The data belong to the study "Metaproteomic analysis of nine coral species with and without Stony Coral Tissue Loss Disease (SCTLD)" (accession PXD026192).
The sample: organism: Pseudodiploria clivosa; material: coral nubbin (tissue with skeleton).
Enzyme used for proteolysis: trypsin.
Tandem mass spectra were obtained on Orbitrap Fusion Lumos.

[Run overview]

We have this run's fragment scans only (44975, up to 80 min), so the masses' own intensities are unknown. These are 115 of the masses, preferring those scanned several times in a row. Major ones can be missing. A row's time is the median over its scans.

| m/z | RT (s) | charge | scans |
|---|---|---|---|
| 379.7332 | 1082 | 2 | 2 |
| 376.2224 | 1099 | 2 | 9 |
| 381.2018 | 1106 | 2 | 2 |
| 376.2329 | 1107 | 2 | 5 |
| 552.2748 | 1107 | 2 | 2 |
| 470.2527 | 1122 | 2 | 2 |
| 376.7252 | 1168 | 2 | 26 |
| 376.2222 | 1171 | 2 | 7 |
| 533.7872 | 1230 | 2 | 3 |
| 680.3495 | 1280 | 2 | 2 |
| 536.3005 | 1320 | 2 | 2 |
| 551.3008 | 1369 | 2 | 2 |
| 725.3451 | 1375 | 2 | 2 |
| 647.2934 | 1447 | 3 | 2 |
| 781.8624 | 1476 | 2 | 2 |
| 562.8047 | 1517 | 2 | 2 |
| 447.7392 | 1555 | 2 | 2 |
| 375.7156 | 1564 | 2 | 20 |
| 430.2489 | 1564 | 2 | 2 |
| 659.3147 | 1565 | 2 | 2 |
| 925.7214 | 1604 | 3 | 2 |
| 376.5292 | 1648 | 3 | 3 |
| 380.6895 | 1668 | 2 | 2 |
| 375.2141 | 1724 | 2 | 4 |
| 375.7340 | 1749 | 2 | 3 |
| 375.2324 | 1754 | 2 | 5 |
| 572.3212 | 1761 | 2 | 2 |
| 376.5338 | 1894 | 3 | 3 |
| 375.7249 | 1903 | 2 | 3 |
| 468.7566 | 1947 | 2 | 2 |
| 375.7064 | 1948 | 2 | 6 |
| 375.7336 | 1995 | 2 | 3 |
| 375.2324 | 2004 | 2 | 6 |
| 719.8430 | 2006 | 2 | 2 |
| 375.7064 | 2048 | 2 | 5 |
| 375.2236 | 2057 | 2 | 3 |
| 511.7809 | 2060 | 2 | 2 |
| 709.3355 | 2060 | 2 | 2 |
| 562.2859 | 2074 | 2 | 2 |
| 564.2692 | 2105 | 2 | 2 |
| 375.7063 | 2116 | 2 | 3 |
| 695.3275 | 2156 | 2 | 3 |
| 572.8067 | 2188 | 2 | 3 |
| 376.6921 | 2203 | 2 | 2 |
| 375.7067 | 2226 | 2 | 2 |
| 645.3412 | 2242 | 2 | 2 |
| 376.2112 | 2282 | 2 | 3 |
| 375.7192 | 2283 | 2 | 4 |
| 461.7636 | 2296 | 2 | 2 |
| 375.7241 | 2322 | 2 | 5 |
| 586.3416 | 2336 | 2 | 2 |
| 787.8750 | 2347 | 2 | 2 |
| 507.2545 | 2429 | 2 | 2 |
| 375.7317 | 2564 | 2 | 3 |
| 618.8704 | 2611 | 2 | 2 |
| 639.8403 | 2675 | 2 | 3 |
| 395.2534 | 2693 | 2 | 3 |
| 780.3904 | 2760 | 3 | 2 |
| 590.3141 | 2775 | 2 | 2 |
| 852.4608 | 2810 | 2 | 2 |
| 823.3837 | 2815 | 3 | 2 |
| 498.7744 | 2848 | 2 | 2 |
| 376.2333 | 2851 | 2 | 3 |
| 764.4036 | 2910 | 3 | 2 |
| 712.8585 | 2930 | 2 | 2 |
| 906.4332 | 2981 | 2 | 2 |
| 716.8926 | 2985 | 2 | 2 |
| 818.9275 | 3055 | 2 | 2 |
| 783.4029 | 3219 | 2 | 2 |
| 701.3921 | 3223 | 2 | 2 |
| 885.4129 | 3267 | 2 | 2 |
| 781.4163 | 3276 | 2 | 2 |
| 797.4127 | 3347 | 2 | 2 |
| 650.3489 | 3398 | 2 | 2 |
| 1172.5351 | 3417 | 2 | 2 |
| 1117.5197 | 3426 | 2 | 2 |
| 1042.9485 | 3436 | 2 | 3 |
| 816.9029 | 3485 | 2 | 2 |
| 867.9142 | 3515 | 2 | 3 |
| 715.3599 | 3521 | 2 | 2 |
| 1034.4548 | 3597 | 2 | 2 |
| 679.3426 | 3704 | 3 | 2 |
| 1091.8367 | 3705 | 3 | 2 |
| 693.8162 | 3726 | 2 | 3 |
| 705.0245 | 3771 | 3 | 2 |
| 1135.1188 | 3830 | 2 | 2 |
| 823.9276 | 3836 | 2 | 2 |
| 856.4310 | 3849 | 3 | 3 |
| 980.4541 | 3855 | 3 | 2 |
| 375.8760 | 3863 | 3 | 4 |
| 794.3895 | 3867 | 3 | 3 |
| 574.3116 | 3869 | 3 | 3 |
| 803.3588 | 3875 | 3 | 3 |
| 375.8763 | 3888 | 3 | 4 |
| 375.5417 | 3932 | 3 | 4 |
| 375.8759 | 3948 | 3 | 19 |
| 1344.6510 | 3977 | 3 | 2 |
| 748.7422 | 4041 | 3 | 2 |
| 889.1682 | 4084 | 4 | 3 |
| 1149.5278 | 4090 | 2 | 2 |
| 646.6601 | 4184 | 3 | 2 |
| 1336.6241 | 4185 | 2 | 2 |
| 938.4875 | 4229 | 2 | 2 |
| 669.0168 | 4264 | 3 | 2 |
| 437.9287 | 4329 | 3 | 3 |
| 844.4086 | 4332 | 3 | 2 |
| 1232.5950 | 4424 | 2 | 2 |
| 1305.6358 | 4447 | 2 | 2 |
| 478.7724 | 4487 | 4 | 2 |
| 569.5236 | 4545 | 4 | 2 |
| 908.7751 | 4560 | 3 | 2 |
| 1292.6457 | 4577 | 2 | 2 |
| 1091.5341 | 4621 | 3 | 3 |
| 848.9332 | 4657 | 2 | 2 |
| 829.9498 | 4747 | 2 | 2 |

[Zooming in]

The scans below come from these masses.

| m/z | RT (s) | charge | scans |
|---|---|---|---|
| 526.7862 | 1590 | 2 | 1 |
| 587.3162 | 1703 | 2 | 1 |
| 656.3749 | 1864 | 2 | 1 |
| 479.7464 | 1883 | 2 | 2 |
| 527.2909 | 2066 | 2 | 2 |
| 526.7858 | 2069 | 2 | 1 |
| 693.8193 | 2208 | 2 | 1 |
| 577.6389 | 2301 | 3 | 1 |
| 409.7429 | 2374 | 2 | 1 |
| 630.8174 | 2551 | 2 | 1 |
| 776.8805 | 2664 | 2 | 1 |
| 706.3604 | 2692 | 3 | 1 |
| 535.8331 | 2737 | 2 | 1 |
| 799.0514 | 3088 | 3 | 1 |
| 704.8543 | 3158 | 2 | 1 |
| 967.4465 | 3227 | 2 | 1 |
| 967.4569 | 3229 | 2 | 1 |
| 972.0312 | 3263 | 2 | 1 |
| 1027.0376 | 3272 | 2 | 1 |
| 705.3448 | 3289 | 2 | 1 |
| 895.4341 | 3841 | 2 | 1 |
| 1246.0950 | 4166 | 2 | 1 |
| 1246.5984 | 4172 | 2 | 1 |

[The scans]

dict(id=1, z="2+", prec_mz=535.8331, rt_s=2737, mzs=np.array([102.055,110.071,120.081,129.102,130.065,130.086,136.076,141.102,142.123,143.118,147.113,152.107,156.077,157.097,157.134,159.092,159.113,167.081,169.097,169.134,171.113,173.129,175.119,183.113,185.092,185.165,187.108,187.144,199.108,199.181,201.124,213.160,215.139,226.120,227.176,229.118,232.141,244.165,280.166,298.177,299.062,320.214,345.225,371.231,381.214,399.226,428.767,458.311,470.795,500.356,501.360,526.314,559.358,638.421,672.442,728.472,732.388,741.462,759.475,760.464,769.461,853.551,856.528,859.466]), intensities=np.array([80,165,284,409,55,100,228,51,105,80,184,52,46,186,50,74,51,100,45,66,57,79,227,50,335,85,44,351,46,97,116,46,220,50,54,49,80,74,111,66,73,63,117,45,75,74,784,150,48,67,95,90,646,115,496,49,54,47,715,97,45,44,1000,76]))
Top candidate: LTPSITILGR
Confidence in the match: 99%
Peaks accounted for: {"internal-LG-CO": 143.118, "internal-PS-CO": 157.097, "internal-PS-H2O": 167.081, "internal-LG": 171.113, "internal-SI-CO": 173.129, "y1+": 175.119, "internal-SI-H2O": 183.113, "internal-PS": 185.092, "a2+": 187.144, "internal-TP": 199.108, "internal-IL-CO": 199.181, "internal-SI": 201.124, "b2+": 215.139, "internal-IL": 227.176, "y2+": 232.141, "internal-PSI-H2O": 280.166, "internal-PSI": 298.177, "y3+": 345.225, "a4+": 371.231, "b4-H2O+": 381.214, "b4+": 399.226, "y8++": 428.767, "y4+": 458.311, "y5+": 559.358, "y6+": 672.442, "y7-H2O+": 741.462, "y7+": 759.475, "y8+": 856.528}

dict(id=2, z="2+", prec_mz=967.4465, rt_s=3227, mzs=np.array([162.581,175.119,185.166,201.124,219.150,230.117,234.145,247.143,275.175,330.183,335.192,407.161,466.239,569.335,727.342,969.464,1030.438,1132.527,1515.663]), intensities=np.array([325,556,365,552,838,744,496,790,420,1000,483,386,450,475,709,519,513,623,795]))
Top candidate: VFTAGPDNYELNFMTSK
Confidence in the match: 90%
Peaks accounted for: {"a2+": 219.150, "y2+": 234.145, "b2+": 247.143, "b3-H2O+": 330.183, "y3+": 335.192, "y4+": 466.239, "y6+": 727.342, "y8+": 969.464, "y9+": 1132.527, "y13+": 1515.663}

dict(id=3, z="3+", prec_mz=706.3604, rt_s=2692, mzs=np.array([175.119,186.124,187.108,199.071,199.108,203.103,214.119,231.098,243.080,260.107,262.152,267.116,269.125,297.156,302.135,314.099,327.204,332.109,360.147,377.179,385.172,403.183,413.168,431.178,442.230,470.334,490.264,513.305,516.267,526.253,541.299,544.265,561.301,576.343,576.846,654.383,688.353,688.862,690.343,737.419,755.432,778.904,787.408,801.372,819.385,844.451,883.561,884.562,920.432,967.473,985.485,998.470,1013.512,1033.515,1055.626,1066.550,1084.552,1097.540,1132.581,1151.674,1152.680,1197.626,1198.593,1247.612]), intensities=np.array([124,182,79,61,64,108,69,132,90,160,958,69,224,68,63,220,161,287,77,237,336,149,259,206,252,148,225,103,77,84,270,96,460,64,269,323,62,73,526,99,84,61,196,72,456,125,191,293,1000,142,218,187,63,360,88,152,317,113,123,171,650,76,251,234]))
Top candidate: ESN[Deamidated]VLPTKEVIAEESVESR
Confidence in the match: 90%
Peaks accounted for: {"y1+": 175.119, "b2-H2O+": 199.071, "y2+": 262.152, "internal-SN[Deamidated]V": 302.135, "b3-H2O+": 314.099, "internal-PTK": 327.204, "b3+": 332.109, "a4+": 403.183, "b4-H2O+": 413.168, "b4+": 431.178, "y4+": 490.264, "a5+": 516.267, "b5-H2O+": 526.253, "b5+": 544.265, "y12++": 688.353, "y14++": 787.408, "y11+": 1247.612}

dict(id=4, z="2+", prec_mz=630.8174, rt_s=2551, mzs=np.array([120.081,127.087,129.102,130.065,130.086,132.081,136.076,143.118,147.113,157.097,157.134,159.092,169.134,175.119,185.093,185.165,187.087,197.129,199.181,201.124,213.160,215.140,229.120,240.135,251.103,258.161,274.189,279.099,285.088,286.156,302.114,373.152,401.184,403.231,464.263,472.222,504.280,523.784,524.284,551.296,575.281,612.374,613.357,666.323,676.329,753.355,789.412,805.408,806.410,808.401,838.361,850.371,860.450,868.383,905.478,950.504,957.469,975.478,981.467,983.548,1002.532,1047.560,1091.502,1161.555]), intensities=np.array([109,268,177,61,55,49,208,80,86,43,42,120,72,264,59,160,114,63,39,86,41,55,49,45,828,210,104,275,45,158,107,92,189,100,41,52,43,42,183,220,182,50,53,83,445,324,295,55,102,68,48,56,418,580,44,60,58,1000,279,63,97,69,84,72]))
Top candidate: unknown

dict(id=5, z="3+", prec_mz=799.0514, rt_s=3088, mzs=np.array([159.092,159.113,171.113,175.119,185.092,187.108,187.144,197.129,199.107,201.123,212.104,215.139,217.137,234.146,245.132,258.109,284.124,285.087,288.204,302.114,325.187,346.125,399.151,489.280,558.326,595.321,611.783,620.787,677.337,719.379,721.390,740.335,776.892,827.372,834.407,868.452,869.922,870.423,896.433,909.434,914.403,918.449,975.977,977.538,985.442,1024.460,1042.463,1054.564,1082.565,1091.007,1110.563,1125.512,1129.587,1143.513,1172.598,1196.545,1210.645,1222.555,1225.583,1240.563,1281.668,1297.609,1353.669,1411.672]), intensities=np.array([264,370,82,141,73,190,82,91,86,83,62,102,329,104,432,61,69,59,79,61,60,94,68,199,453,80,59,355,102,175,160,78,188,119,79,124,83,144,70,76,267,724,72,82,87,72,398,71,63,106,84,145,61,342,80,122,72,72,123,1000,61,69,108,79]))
Top candidate: ITTEDPAN[Deamidated]N[Deamidated]FTPDTGRIEVFR
Confidence in the match: 99%
Peaks accounted for: {"y1+": 175.119, "a2+": 187.144, "b2-H2O+": 197.129, "b2+": 215.139, "internal-DPA": 284.124, "internal-TED": 346.125, "internal-DPAN[Deamidated]": 399.151, "y8++": 489.280, "y10++": 595.321, "y12++": 719.379, "y13++": 776.892, "y14++": 834.407, "y15++": 869.922, "y15++ isotope": 870.423, "y16++": 918.449, "y19++": 1091.007, "y10-NH3+": 1172.598}

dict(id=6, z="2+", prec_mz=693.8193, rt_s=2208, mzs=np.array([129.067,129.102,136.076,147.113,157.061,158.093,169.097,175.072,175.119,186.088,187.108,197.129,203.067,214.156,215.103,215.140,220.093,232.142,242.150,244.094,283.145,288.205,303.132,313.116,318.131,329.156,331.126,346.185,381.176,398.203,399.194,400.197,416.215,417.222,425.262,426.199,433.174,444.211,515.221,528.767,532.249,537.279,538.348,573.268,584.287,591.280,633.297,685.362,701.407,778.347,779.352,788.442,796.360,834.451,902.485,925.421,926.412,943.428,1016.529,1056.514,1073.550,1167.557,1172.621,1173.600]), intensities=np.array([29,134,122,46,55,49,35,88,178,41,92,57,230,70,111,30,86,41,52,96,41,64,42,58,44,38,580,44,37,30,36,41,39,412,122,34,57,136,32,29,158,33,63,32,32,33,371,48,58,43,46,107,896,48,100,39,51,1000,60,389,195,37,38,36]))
Top candidate: SNELFYTDANGR
Confidence in the match: 99%
Peaks accounted for: {"imm. Y": 136.076, "y1-NH3+": 158.093, "y1+": 175.119, "internal-AN": 186.088, "y2+": 232.142, "internal-NE": 244.094, "a3+": 303.132, "b3-H2O+": 313.116, "y3-NH3+": 329.156, "b3+": 331.126, "y3+": 346.185, "y4-NH3+": 400.197, "a4+": 416.215, "y4+": 417.222, "b4-H2O+": 426.199, "b4+": 444.211, "y5-NH3+": 515.221, "y5+": 532.249, "b5-H2O+": 573.268, "b5+": 591.280, "y6+": 633.297, "y7-H2O+": 778.347, "y7+": 796.360, "y8-H2O+": 925.421, "y8+": 943.428, "y9+": 1056.514, "y10-H2O+": 1167.557}

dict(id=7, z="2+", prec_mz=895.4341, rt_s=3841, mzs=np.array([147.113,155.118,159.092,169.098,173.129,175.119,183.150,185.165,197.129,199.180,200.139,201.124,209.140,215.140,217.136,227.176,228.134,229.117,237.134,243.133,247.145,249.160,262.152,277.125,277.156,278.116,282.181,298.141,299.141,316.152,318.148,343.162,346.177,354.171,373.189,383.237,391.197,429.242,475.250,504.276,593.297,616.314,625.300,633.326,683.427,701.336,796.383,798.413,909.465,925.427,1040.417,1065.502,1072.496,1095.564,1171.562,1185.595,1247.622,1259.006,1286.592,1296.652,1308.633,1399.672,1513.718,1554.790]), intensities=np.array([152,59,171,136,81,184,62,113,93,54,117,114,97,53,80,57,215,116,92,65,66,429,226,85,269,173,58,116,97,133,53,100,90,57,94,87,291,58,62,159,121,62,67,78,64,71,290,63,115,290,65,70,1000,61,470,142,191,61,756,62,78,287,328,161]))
Top candidate: unidentified

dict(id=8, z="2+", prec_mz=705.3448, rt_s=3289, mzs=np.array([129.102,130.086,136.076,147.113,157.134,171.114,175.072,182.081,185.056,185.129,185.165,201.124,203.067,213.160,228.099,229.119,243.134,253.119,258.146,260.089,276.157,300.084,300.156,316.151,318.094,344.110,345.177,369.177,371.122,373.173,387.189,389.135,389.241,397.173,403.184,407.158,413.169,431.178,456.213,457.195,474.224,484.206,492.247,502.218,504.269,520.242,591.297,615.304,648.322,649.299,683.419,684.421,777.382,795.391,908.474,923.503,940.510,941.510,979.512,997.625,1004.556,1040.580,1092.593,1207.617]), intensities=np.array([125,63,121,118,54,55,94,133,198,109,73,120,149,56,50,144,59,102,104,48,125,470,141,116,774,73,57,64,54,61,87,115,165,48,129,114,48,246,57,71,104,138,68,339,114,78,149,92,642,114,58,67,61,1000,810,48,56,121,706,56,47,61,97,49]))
Top candidate: DSN[Deamidated]LALFGSDLEK
Confidence in the match: 99%
Peaks accounted for: {"y1-H2O+": 129.102, "y1-NH3+": 130.086, "y1+": 147.113, "internal-LA-CO": 157.134, "a2+": 175.072, "b2-H2O+": 185.056, "internal-LA": 185.129, "internal-N[Deamidated]L-CO": 201.124, "b2+": 203.067, "internal-N[Deamidated]L": 229.119, "internal-LE": 243.134, "y2-H2O+": 258.146, "internal-GSD": 260.089, "y2+": 276.157, "b3-H2O+": 300.084, "internal-N[Deamidated]LA": 300.156, "y6-NH3++": 316.151, "b3+": 318.094, "internal-GSDL": 373.173, "internal-SN[Deamidated]LA": 387.189, "y3+": 389.241, "a4+": 403.184, "internal-FGSD": 407.158, "b4-H2O+": 413.169, "b4+": 431.178, "a5+": 474.224, "b5-H2O+": 484.206, "b5+": 502.218, "y4+": 504.269, "y5+": 591.297, "b6+": 615.304, "y6+": 648.322, "y7-H2O+": 777.382, "y7+": 795.391, "y8+": 908.474, "y9+": 979.512, "y10+": 1092.593, "y11+": 1207.617}

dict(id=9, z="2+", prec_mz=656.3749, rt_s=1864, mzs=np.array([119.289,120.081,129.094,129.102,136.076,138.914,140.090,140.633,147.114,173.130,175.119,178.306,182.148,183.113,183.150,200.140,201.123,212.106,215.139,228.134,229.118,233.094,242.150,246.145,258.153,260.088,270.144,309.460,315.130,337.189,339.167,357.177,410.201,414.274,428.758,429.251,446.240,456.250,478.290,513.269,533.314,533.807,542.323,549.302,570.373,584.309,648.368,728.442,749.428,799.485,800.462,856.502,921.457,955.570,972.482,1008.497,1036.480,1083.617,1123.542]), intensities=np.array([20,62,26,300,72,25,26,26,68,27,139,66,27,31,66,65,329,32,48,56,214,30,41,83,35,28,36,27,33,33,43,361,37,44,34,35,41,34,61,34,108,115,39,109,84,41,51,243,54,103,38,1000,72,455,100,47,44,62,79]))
Top candidate: DIQVGAASGPLKR
Confidence in the match: 99%
Peaks accounted for: {"y1+": 175.119, "internal-QV-CO": 200.140, "a2+": 201.123, "internal-QV": 228.134, "b2+": 229.118, "internal-IQ": 242.150, "b3-H2O+": 339.167, "b3+": 357.177, "y9++": 428.758, "b4+": 456.250, "y10++": 478.290, "b5+": 513.269, "y11-H2O++": 533.314, "y11-NH3++": 533.807, "y11++": 542.323, "y5+": 570.373, "b6+": 584.309, "y7+": 728.442, "y8+": 799.485, "y9+": 856.502, "y10+": 955.570, "y11+": 1083.617}

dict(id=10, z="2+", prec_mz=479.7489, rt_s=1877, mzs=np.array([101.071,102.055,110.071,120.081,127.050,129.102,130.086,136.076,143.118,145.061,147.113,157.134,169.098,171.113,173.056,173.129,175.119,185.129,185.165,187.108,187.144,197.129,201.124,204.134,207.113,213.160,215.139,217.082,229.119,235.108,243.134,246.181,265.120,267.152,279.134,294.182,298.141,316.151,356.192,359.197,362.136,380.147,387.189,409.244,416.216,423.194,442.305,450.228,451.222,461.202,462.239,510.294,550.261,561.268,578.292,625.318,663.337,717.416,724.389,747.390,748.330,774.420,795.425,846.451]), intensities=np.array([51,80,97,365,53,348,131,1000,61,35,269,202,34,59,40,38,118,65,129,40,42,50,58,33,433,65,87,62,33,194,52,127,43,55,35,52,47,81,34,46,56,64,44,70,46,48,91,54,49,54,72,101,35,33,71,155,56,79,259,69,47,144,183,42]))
Top candidate: YAVDTYVK
Confidence in the match: 99%
Peaks accounted for: {"y1-H2O+": 129.102, "y1-NH3+": 130.086, "imm. Y": 136.076, "internal-AV-CO": 143.118, "y1+": 147.113, "internal-AV": 171.113, "a2+": 207.113, "internal-DT": 217.082, "b2+": 235.108, "y2+": 246.181, "internal-TY": 265.120, "internal-VDT-H2O": 298.141, "internal-VDT": 316.151, "internal-DTY-H2O": 362.136, "internal-DTY": 380.147, "internal-AVDT": 387.189, "y3+": 409.244, "y4+": 510.294, "y5+": 625.318, "y6+": 724.389, "y7+": 795.425}

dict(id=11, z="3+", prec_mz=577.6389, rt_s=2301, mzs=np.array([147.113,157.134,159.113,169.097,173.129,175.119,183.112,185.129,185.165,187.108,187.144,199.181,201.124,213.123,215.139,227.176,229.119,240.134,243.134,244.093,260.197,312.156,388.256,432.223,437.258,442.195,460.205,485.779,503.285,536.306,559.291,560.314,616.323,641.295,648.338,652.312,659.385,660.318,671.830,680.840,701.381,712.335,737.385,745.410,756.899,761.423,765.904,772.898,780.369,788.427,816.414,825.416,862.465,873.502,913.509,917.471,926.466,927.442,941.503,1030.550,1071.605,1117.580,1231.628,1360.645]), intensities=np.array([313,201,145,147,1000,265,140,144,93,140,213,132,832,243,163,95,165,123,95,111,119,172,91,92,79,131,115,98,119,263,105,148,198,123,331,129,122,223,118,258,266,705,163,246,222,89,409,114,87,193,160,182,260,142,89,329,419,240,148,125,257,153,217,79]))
Top candidate: no reliable match

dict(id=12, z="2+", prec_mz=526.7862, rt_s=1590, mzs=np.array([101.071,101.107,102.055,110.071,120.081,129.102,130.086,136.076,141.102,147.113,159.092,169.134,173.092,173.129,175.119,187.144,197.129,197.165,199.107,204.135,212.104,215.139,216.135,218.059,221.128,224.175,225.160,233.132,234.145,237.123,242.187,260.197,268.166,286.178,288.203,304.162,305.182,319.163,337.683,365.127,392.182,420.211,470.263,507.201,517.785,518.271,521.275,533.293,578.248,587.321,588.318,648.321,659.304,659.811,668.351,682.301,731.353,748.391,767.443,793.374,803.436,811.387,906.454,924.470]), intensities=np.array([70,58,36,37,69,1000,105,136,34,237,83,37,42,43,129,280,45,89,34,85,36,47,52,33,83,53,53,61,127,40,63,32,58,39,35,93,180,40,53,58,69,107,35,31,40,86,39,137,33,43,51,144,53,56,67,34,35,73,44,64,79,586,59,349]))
Top candidate: KLYDIDASK
Confidence in the match: 99%
Peaks accounted for: {"a1+": 101.107, "y1-H2O+": 129.102, "y1-NH3+": 130.086, "imm. Y": 136.076, "y1+": 147.113, "y2-H2O+": 216.135, "b2-H2O+": 224.175, "b2-NH3+": 225.160, "y2+": 234.145, "b2+": 242.187, "y3+": 305.182, "internal-LYD": 392.182, "y4+": 420.211, "precursor-H2O++": 517.785, "precursor-NH3++": 518.271, "y5+": 533.293, "y6+": 648.321, "b6+": 748.391, "y7-H2O+": 793.374, "y7+": 811.387, "b8+": 906.454, "y8+": 924.470}

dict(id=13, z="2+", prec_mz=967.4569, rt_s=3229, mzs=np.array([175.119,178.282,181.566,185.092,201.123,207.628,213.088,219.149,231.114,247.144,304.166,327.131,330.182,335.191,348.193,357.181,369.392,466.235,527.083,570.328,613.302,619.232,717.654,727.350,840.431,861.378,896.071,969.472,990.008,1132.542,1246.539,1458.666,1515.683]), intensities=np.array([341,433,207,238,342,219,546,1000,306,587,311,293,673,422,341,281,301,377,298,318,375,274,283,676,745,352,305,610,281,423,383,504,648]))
The same precursor as scan 2 and at about the same time. The peaks in common include that scan's b2+, y3+, y4+, y6+, y8+, y9+ and y13+.
Top candidate: VFTAGPDNYELNFMTSK
Confidence in the match: 99%
Peaks accounted for: {"internal-PD-CO": 185.092, "internal-PD": 213.088, "a2+": 219.149, "b2+": 247.144, "internal-PDN": 327.131, "b3-H2O+": 330.182, "y3+": 335.191, "b3+": 348.193, "internal-ELN": 357.181, "y4+": 466.235, "y5+": 613.302, "y6+": 727.350, "y7+": 840.431, "y8+": 969.472, "y9+": 1132.542, "y12+": 1458.666, "y13+": 1515.683}

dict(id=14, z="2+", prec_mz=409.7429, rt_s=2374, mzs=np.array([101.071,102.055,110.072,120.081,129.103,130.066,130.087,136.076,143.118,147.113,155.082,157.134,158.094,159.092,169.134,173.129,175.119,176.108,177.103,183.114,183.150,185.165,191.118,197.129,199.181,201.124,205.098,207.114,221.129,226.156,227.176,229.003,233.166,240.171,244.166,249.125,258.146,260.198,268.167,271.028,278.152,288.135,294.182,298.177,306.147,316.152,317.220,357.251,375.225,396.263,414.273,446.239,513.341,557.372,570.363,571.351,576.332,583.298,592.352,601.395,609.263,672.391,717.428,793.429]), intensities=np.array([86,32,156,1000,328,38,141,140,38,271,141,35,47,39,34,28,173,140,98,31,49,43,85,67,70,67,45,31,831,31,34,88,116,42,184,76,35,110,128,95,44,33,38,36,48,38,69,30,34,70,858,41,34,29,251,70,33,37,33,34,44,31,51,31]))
Top candidate: TFGVPGLK
Confidence in the match: 99%
Peaks accounted for: {"imm. F": 120.081, "y1-H2O+": 129.103, "y1-NH3+": 130.087, "y1+": 147.113, "internal-PG": 155.082, "internal-VP-CO": 169.134, "internal-FG-CO": 177.103, "internal-VP": 197.129, "internal-FG": 205.098, "a2+": 221.129, "b2+": 249.125, "y2+": 260.198, "internal-PGL": 268.167, "a3+": 278.152, "b3-H2O+": 288.135, "b3+": 306.147, "y3+": 317.220, "y4-H2O+": 396.263, "y4+": 414.273, "y5+": 513.341, "y6+": 570.363, "y7+": 717.428}

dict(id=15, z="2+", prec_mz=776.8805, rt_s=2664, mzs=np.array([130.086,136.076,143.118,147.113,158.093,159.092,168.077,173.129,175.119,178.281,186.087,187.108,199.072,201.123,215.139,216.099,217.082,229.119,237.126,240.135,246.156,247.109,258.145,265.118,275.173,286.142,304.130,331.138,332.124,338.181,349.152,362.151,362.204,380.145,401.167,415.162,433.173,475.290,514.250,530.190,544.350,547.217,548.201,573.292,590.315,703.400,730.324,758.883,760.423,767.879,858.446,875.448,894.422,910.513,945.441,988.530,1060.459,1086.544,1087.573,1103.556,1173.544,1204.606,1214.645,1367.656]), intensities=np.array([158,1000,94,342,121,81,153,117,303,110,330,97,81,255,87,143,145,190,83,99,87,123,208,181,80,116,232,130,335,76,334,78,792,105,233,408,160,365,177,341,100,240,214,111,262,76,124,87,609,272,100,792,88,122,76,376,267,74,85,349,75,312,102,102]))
Top candidate: QGYTN[Deamidated]VDALDISQK
Confidence in the match: 99%
Peaks accounted for: {"y1-NH3+": 130.086, "imm. Y": 136.076, "y1+": 147.113, "a2+": 158.093, "b2-H2O+": 168.077, "internal-IS-CO": 173.129, "b2+": 186.087, "internal-TN[Deamidated]-H2O": 199.072, "internal-IS": 201.123, "internal-SQ": 216.099, "internal-TN[Deamidated]": 217.082, "internal-LD": 229.119, "internal-YT-H2O": 247.109, "y2-NH3+": 258.145, "internal-YT": 265.118, "y2+": 275.173, "internal-VDA": 286.142, "b3-H2O+": 331.138, "b3-NH3+": 332.124, "b3+": 349.152, "y3+": 362.204, "internal-YTN[Deamidated]": 380.145, "internal-N[Deamidated]VDA": 401.167, "b4-NH3+": 433.173, "y4+": 475.290, "b5-H2O+": 547.217, "b5-NH3+": 548.201, "y5-NH3+": 573.292, "y5+": 590.315, "y6+": 703.400, "precursor-H2O++": 767.879, "b9-H2O+": 945.441, "y9+": 988.530, "b10-H2O+": 1060.459, "y10-NH3+": 1086.544, "y10+": 1103.556, "b11-H2O+": 1173.544, "y11+": 1204.606, "y12+": 1367.656}

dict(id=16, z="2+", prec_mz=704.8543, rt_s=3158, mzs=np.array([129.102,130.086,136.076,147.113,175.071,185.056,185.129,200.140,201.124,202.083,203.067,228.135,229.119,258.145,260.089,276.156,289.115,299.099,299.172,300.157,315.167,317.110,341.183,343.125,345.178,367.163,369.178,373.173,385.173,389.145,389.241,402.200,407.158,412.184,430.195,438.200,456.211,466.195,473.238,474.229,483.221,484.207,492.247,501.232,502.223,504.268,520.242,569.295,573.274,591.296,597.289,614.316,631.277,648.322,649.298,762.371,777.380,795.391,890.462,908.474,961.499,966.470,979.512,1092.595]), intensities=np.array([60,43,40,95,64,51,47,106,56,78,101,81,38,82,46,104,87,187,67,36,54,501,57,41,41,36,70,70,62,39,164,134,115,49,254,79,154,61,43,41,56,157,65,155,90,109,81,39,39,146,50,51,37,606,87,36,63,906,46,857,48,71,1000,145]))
Relative to scan 8, this peptide measures about 0.98 Da lighter. The peaks in common include scan 8's y3+, y4+, y5+, y6+, y7+, y8+, y9+ and y10+. Shifted by that mass: that scan's b3+ to 317.110, b4+ to 430.195, b5+ to 501.232, b6+ to 614.316.
Top candidate: DSNLALFGSDLEK
Confidence in the match: 99%
Peaks accounted for: {"y1-H2O+": 129.102, "y1-NH3+": 130.086, "y1+": 147.113, "a2+": 175.071, "b2-H2O+": 185.056, "internal-LA": 185.129, "internal-NL-CO": 200.140, "internal-DL-CO": 201.124, "internal-SN": 202.083, "b2+": 203.067, "internal-NL": 228.135, "internal-DL": 229.119, "y2-H2O+": 258.145, "internal-GSD": 260.089, "y2+": 276.156, "a3+": 289.115, "b3-H2O+": 299.099, "internal-NLA": 299.172, "internal-SNL": 315.167, "b3+": 317.110, "internal-GSDL": 373.173, "y3+": 389.241, "a4+": 402.200, "internal-FGSD": 407.158, "b4-H2O+": 412.184, "b4+": 430.195, "a5+": 473.238, "b5-H2O+": 483.221, "b5-NH3+": 484.207, "b5+": 501.232, "y4+": 504.268, "y5+": 591.296, "b6-NH3+": 597.289, "b6+": 614.316, "y6+": 648.322, "y7-H2O+": 777.380, "y7+": 795.391, "y8-H2O+": 890.462, "y8+": 908.474, "y9-H2O+": 961.499, "y9+": 979.512, "y10+": 1092.595}

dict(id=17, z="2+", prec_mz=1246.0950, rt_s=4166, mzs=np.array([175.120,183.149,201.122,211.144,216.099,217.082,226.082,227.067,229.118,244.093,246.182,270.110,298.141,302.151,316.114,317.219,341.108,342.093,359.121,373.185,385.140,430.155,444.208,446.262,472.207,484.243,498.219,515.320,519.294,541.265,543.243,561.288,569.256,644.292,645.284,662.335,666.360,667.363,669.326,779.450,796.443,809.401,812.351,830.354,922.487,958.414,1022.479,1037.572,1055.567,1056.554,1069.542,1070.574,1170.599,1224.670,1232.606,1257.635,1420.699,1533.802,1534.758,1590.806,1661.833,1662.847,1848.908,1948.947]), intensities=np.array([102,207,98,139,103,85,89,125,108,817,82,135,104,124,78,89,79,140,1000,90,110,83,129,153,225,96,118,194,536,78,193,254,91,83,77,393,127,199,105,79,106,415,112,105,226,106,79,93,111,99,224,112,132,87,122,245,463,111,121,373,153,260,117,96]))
Top candidate: NEEVAADVAGNYSTFLFTDEAVK picked at isotope +1
Confidence in the match: 95%
Peaks accounted for: {"a2+": 216.099, "b2-H2O+": 226.082, "b2-NH3+": 227.067, "b2+": 244.093, "y2+": 246.182, "internal-DEA": 316.114, "y3+": 317.219, "a4+": 444.208, "y4+": 446.262, "b4+": 472.207, "b5+": 543.243, "y5+": 561.288, "y6+": 662.335, "y7+": 809.401, "y8+": 922.487, "y9+": 1069.542, "y10+": 1170.599, "y11+": 1257.635, "y12+": 1420.699, "y13+": 1534.758}

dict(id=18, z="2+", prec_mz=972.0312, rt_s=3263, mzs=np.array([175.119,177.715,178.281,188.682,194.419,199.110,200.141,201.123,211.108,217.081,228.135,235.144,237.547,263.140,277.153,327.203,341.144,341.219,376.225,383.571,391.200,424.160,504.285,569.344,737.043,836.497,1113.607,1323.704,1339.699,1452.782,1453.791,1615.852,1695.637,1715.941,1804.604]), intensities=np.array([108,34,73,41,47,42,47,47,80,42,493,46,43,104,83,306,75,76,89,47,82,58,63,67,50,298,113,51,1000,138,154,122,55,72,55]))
Top candidate: VQVYLPENYPLGPPTVR picked at isotope +1
Confidence in the match: 99%
Peaks accounted for: {"y1+": 175.119, "internal-PT": 199.110, "a2+": 200.141, "internal-TV": 201.123, "b2-NH3+": 211.108, "b2+": 228.135, "internal-VY-CO": 235.144, "internal-VY": 263.140, "internal-YL": 277.153, "b3+": 327.203, "internal-PEN": 341.144, "internal-VYL": 376.225, "internal-QVY": 391.200, "internal-QVYL": 504.285, "y5+": 569.344, "y8+": 836.497, "y10+": 1113.607, "y12+": 1339.699, "y13+": 1452.782, "y13+ isotope": 1453.791, "y14+": 1615.852}

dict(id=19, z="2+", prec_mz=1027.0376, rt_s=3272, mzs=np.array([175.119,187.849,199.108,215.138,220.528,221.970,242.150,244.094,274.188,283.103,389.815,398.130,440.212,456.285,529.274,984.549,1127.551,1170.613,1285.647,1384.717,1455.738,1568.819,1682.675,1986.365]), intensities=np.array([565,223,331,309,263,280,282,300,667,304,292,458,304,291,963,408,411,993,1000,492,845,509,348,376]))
Top candidate: AGDQLLAVN[Deamidated]GESLVGVPQER
Confidence in the match: 90%
Peaks accounted for: {"y1+": 175.119, "internal-QL": 242.150, "b3+": 244.094, "y4+": 529.274, "y9+": 984.549, "y11+": 1170.613, "y12+": 1285.647, "y13+": 1384.717, "y14+": 1455.738, "y15+": 1568.819}

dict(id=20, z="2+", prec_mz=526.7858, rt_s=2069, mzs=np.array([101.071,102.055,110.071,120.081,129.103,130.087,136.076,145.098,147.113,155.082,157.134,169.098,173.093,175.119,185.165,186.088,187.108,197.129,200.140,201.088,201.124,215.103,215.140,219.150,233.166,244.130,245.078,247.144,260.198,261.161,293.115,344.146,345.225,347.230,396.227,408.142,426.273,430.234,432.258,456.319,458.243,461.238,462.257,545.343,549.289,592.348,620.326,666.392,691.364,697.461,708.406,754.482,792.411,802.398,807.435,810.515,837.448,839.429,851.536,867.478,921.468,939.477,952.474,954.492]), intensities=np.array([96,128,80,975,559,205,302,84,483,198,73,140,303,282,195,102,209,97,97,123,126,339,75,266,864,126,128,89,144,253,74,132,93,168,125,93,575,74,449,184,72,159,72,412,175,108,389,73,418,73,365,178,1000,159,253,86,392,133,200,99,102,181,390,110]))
Top candidate: LFTAASDSLK
Confidence in the match: 99%
Peaks accounted for: {"imm. F": 120.081, "y1-H2O+": 129.103, "y1-NH3+": 130.087, "y1+": 147.113, "a2+": 233.166, "internal-TAA": 244.130, "y2+": 260.198, "b2+": 261.161, "y3+": 347.230, "y9-H2O++": 461.238, "y4+": 462.257, "y5+": 549.289, "y6+": 620.326, "y7+": 691.364, "y8+": 792.411, "y9-H2O+": 921.468, "y9+": 939.477}

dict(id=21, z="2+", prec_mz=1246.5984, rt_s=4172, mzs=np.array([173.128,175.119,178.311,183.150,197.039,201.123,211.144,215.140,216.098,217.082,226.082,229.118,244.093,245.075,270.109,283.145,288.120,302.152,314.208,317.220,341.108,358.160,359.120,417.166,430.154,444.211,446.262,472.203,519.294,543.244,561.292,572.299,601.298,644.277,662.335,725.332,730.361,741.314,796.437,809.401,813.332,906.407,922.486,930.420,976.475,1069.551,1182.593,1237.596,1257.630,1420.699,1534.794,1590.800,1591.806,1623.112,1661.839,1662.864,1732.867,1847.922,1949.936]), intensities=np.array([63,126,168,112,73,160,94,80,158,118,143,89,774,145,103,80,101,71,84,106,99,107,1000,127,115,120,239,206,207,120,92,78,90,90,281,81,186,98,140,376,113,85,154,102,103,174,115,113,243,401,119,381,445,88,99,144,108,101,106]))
Top candidate: NEEVAADVAGNYSTFLFTDEAVK picked at isotope +2
Confidence in the match: 95%
Peaks accounted for: {"a2+": 216.098, "b2-H2O+": 226.082, "b2+": 244.093, "y3+": 317.220, "internal-EEV": 358.160, "a4+": 444.211, "y4+": 446.262, "b4+": 472.203, "b5+": 543.244, "y5+": 561.292, "y6+": 662.335, "y7+": 809.401, "y8+": 922.486, "y9+": 1069.551, "y11+": 1257.630, "y12+": 1420.699}

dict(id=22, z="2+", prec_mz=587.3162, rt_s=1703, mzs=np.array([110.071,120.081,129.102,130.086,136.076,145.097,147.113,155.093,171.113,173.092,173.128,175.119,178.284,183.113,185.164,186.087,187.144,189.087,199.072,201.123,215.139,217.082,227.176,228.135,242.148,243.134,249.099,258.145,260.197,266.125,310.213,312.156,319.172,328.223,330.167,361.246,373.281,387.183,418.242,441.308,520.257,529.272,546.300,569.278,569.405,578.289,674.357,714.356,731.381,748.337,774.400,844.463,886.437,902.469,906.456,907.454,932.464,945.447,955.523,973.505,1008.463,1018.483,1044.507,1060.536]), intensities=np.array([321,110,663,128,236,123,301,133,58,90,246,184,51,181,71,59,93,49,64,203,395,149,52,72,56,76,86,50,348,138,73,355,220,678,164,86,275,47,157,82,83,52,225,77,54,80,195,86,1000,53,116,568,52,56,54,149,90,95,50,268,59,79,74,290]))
Top candidate: LSELGQQVGSR
Confidence in the match: 99%
Peaks accounted for: {"internal-LG": 171.113, "a2+": 173.128, "y1+": 175.119, "b2-H2O+": 183.113, "internal-GQ": 186.087, "internal-SE-CO": 189.087, "internal-SE-H2O": 199.072, "b2+": 201.123, "internal-EL-CO": 215.139, "internal-SE": 217.082, "internal-QV": 228.135, "internal-EL": 243.134, "b3-H2O+": 312.156, "y3+": 319.172, "b3+": 330.167, "y4+": 418.242, "y5-NH3+": 529.272, "y5+": 546.300, "y6+": 674.357, "y7-NH3+": 714.356, "y7+": 731.381, "y8+": 844.463, "y9+": 973.505, "y10+": 1060.536}

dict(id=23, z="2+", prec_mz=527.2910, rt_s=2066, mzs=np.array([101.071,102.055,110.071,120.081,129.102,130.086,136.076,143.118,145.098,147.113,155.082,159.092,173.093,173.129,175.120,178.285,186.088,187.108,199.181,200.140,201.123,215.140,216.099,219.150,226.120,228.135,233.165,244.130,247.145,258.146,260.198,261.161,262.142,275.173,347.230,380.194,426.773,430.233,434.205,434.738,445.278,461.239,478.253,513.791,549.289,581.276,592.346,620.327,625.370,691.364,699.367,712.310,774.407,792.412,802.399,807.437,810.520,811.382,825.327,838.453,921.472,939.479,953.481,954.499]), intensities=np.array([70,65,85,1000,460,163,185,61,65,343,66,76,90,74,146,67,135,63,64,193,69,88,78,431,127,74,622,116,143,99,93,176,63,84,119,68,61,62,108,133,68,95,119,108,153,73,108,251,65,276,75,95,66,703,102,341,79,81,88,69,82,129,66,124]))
Top candidate: LFTAASDSLK picked at isotope +1
Confidence in the match: 99%
Peaks accounted for: {"imm. F": 120.081, "y1-H2O+": 129.102, "y1-NH3+": 130.086, "internal-TA-CO": 145.098, "y1+": 147.113, "internal-TA-H2O": 155.082, "internal-TA": 173.093, "internal-SL-CO": 173.129, "internal-SL": 201.123, "internal-TAA-H2O": 226.120, "a2+": 233.165, "internal-TAA": 244.130, "y2+": 260.198, "b2+": 261.161, "y3+": 347.230, "y9-H2O++": 461.239, "y5+": 549.289, "y6+": 620.327, "y7+": 691.364, "y8-H2O+": 774.407, "y8+": 792.412, "y9-H2O+": 921.472, "y9+": 939.479}

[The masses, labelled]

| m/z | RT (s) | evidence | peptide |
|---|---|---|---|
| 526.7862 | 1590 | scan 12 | KLYDIDASK |
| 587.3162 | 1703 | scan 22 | LSELGQQVGSR |
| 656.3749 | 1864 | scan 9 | DIQVGAASGPLKR |
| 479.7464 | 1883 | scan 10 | YAVDTYVK |
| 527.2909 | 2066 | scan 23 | LFTAASDSLK picked at isotope +1 |
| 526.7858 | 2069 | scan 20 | LFTAASDSLK |
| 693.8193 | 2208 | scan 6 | SNELFYTDANGR |
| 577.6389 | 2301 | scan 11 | unassigned |
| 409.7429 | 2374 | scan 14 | TFGVPGLK |
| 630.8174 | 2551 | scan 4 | unassigned |
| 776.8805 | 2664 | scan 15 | QGYTN[Deamidated]VDALDISQK |
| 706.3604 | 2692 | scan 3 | ESN[Deamidated]VLPTKEVIAEESVESR |
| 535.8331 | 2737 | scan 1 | LTPSITILGR |
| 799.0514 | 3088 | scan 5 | ITTEDPAN[Deamidated]N[Deamidated]FTPDTGRIEVFR |
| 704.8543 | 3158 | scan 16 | DSNLALFGSDLEK |
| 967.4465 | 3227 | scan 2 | VFTAGPDNYELNFMTSK |
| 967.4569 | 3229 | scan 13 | VFTAGPDNYELNFMTSK |
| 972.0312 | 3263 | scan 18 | VQVYLPENYPLGPPTVR picked at isotope +1 |
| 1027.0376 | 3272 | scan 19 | AGDQLLAVN[Deamidated]GESLVGVPQER |
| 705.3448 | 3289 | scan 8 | DSN[Deamidated]LALFGSDLEK |
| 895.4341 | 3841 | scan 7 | unassigned |
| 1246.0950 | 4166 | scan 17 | NEEVAADVAGNYSTFLFTDEAVK picked at isotope +1 |
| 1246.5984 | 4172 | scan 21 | NEEVAADVAGNYSTFLFTDEAVK picked at isotope +2 |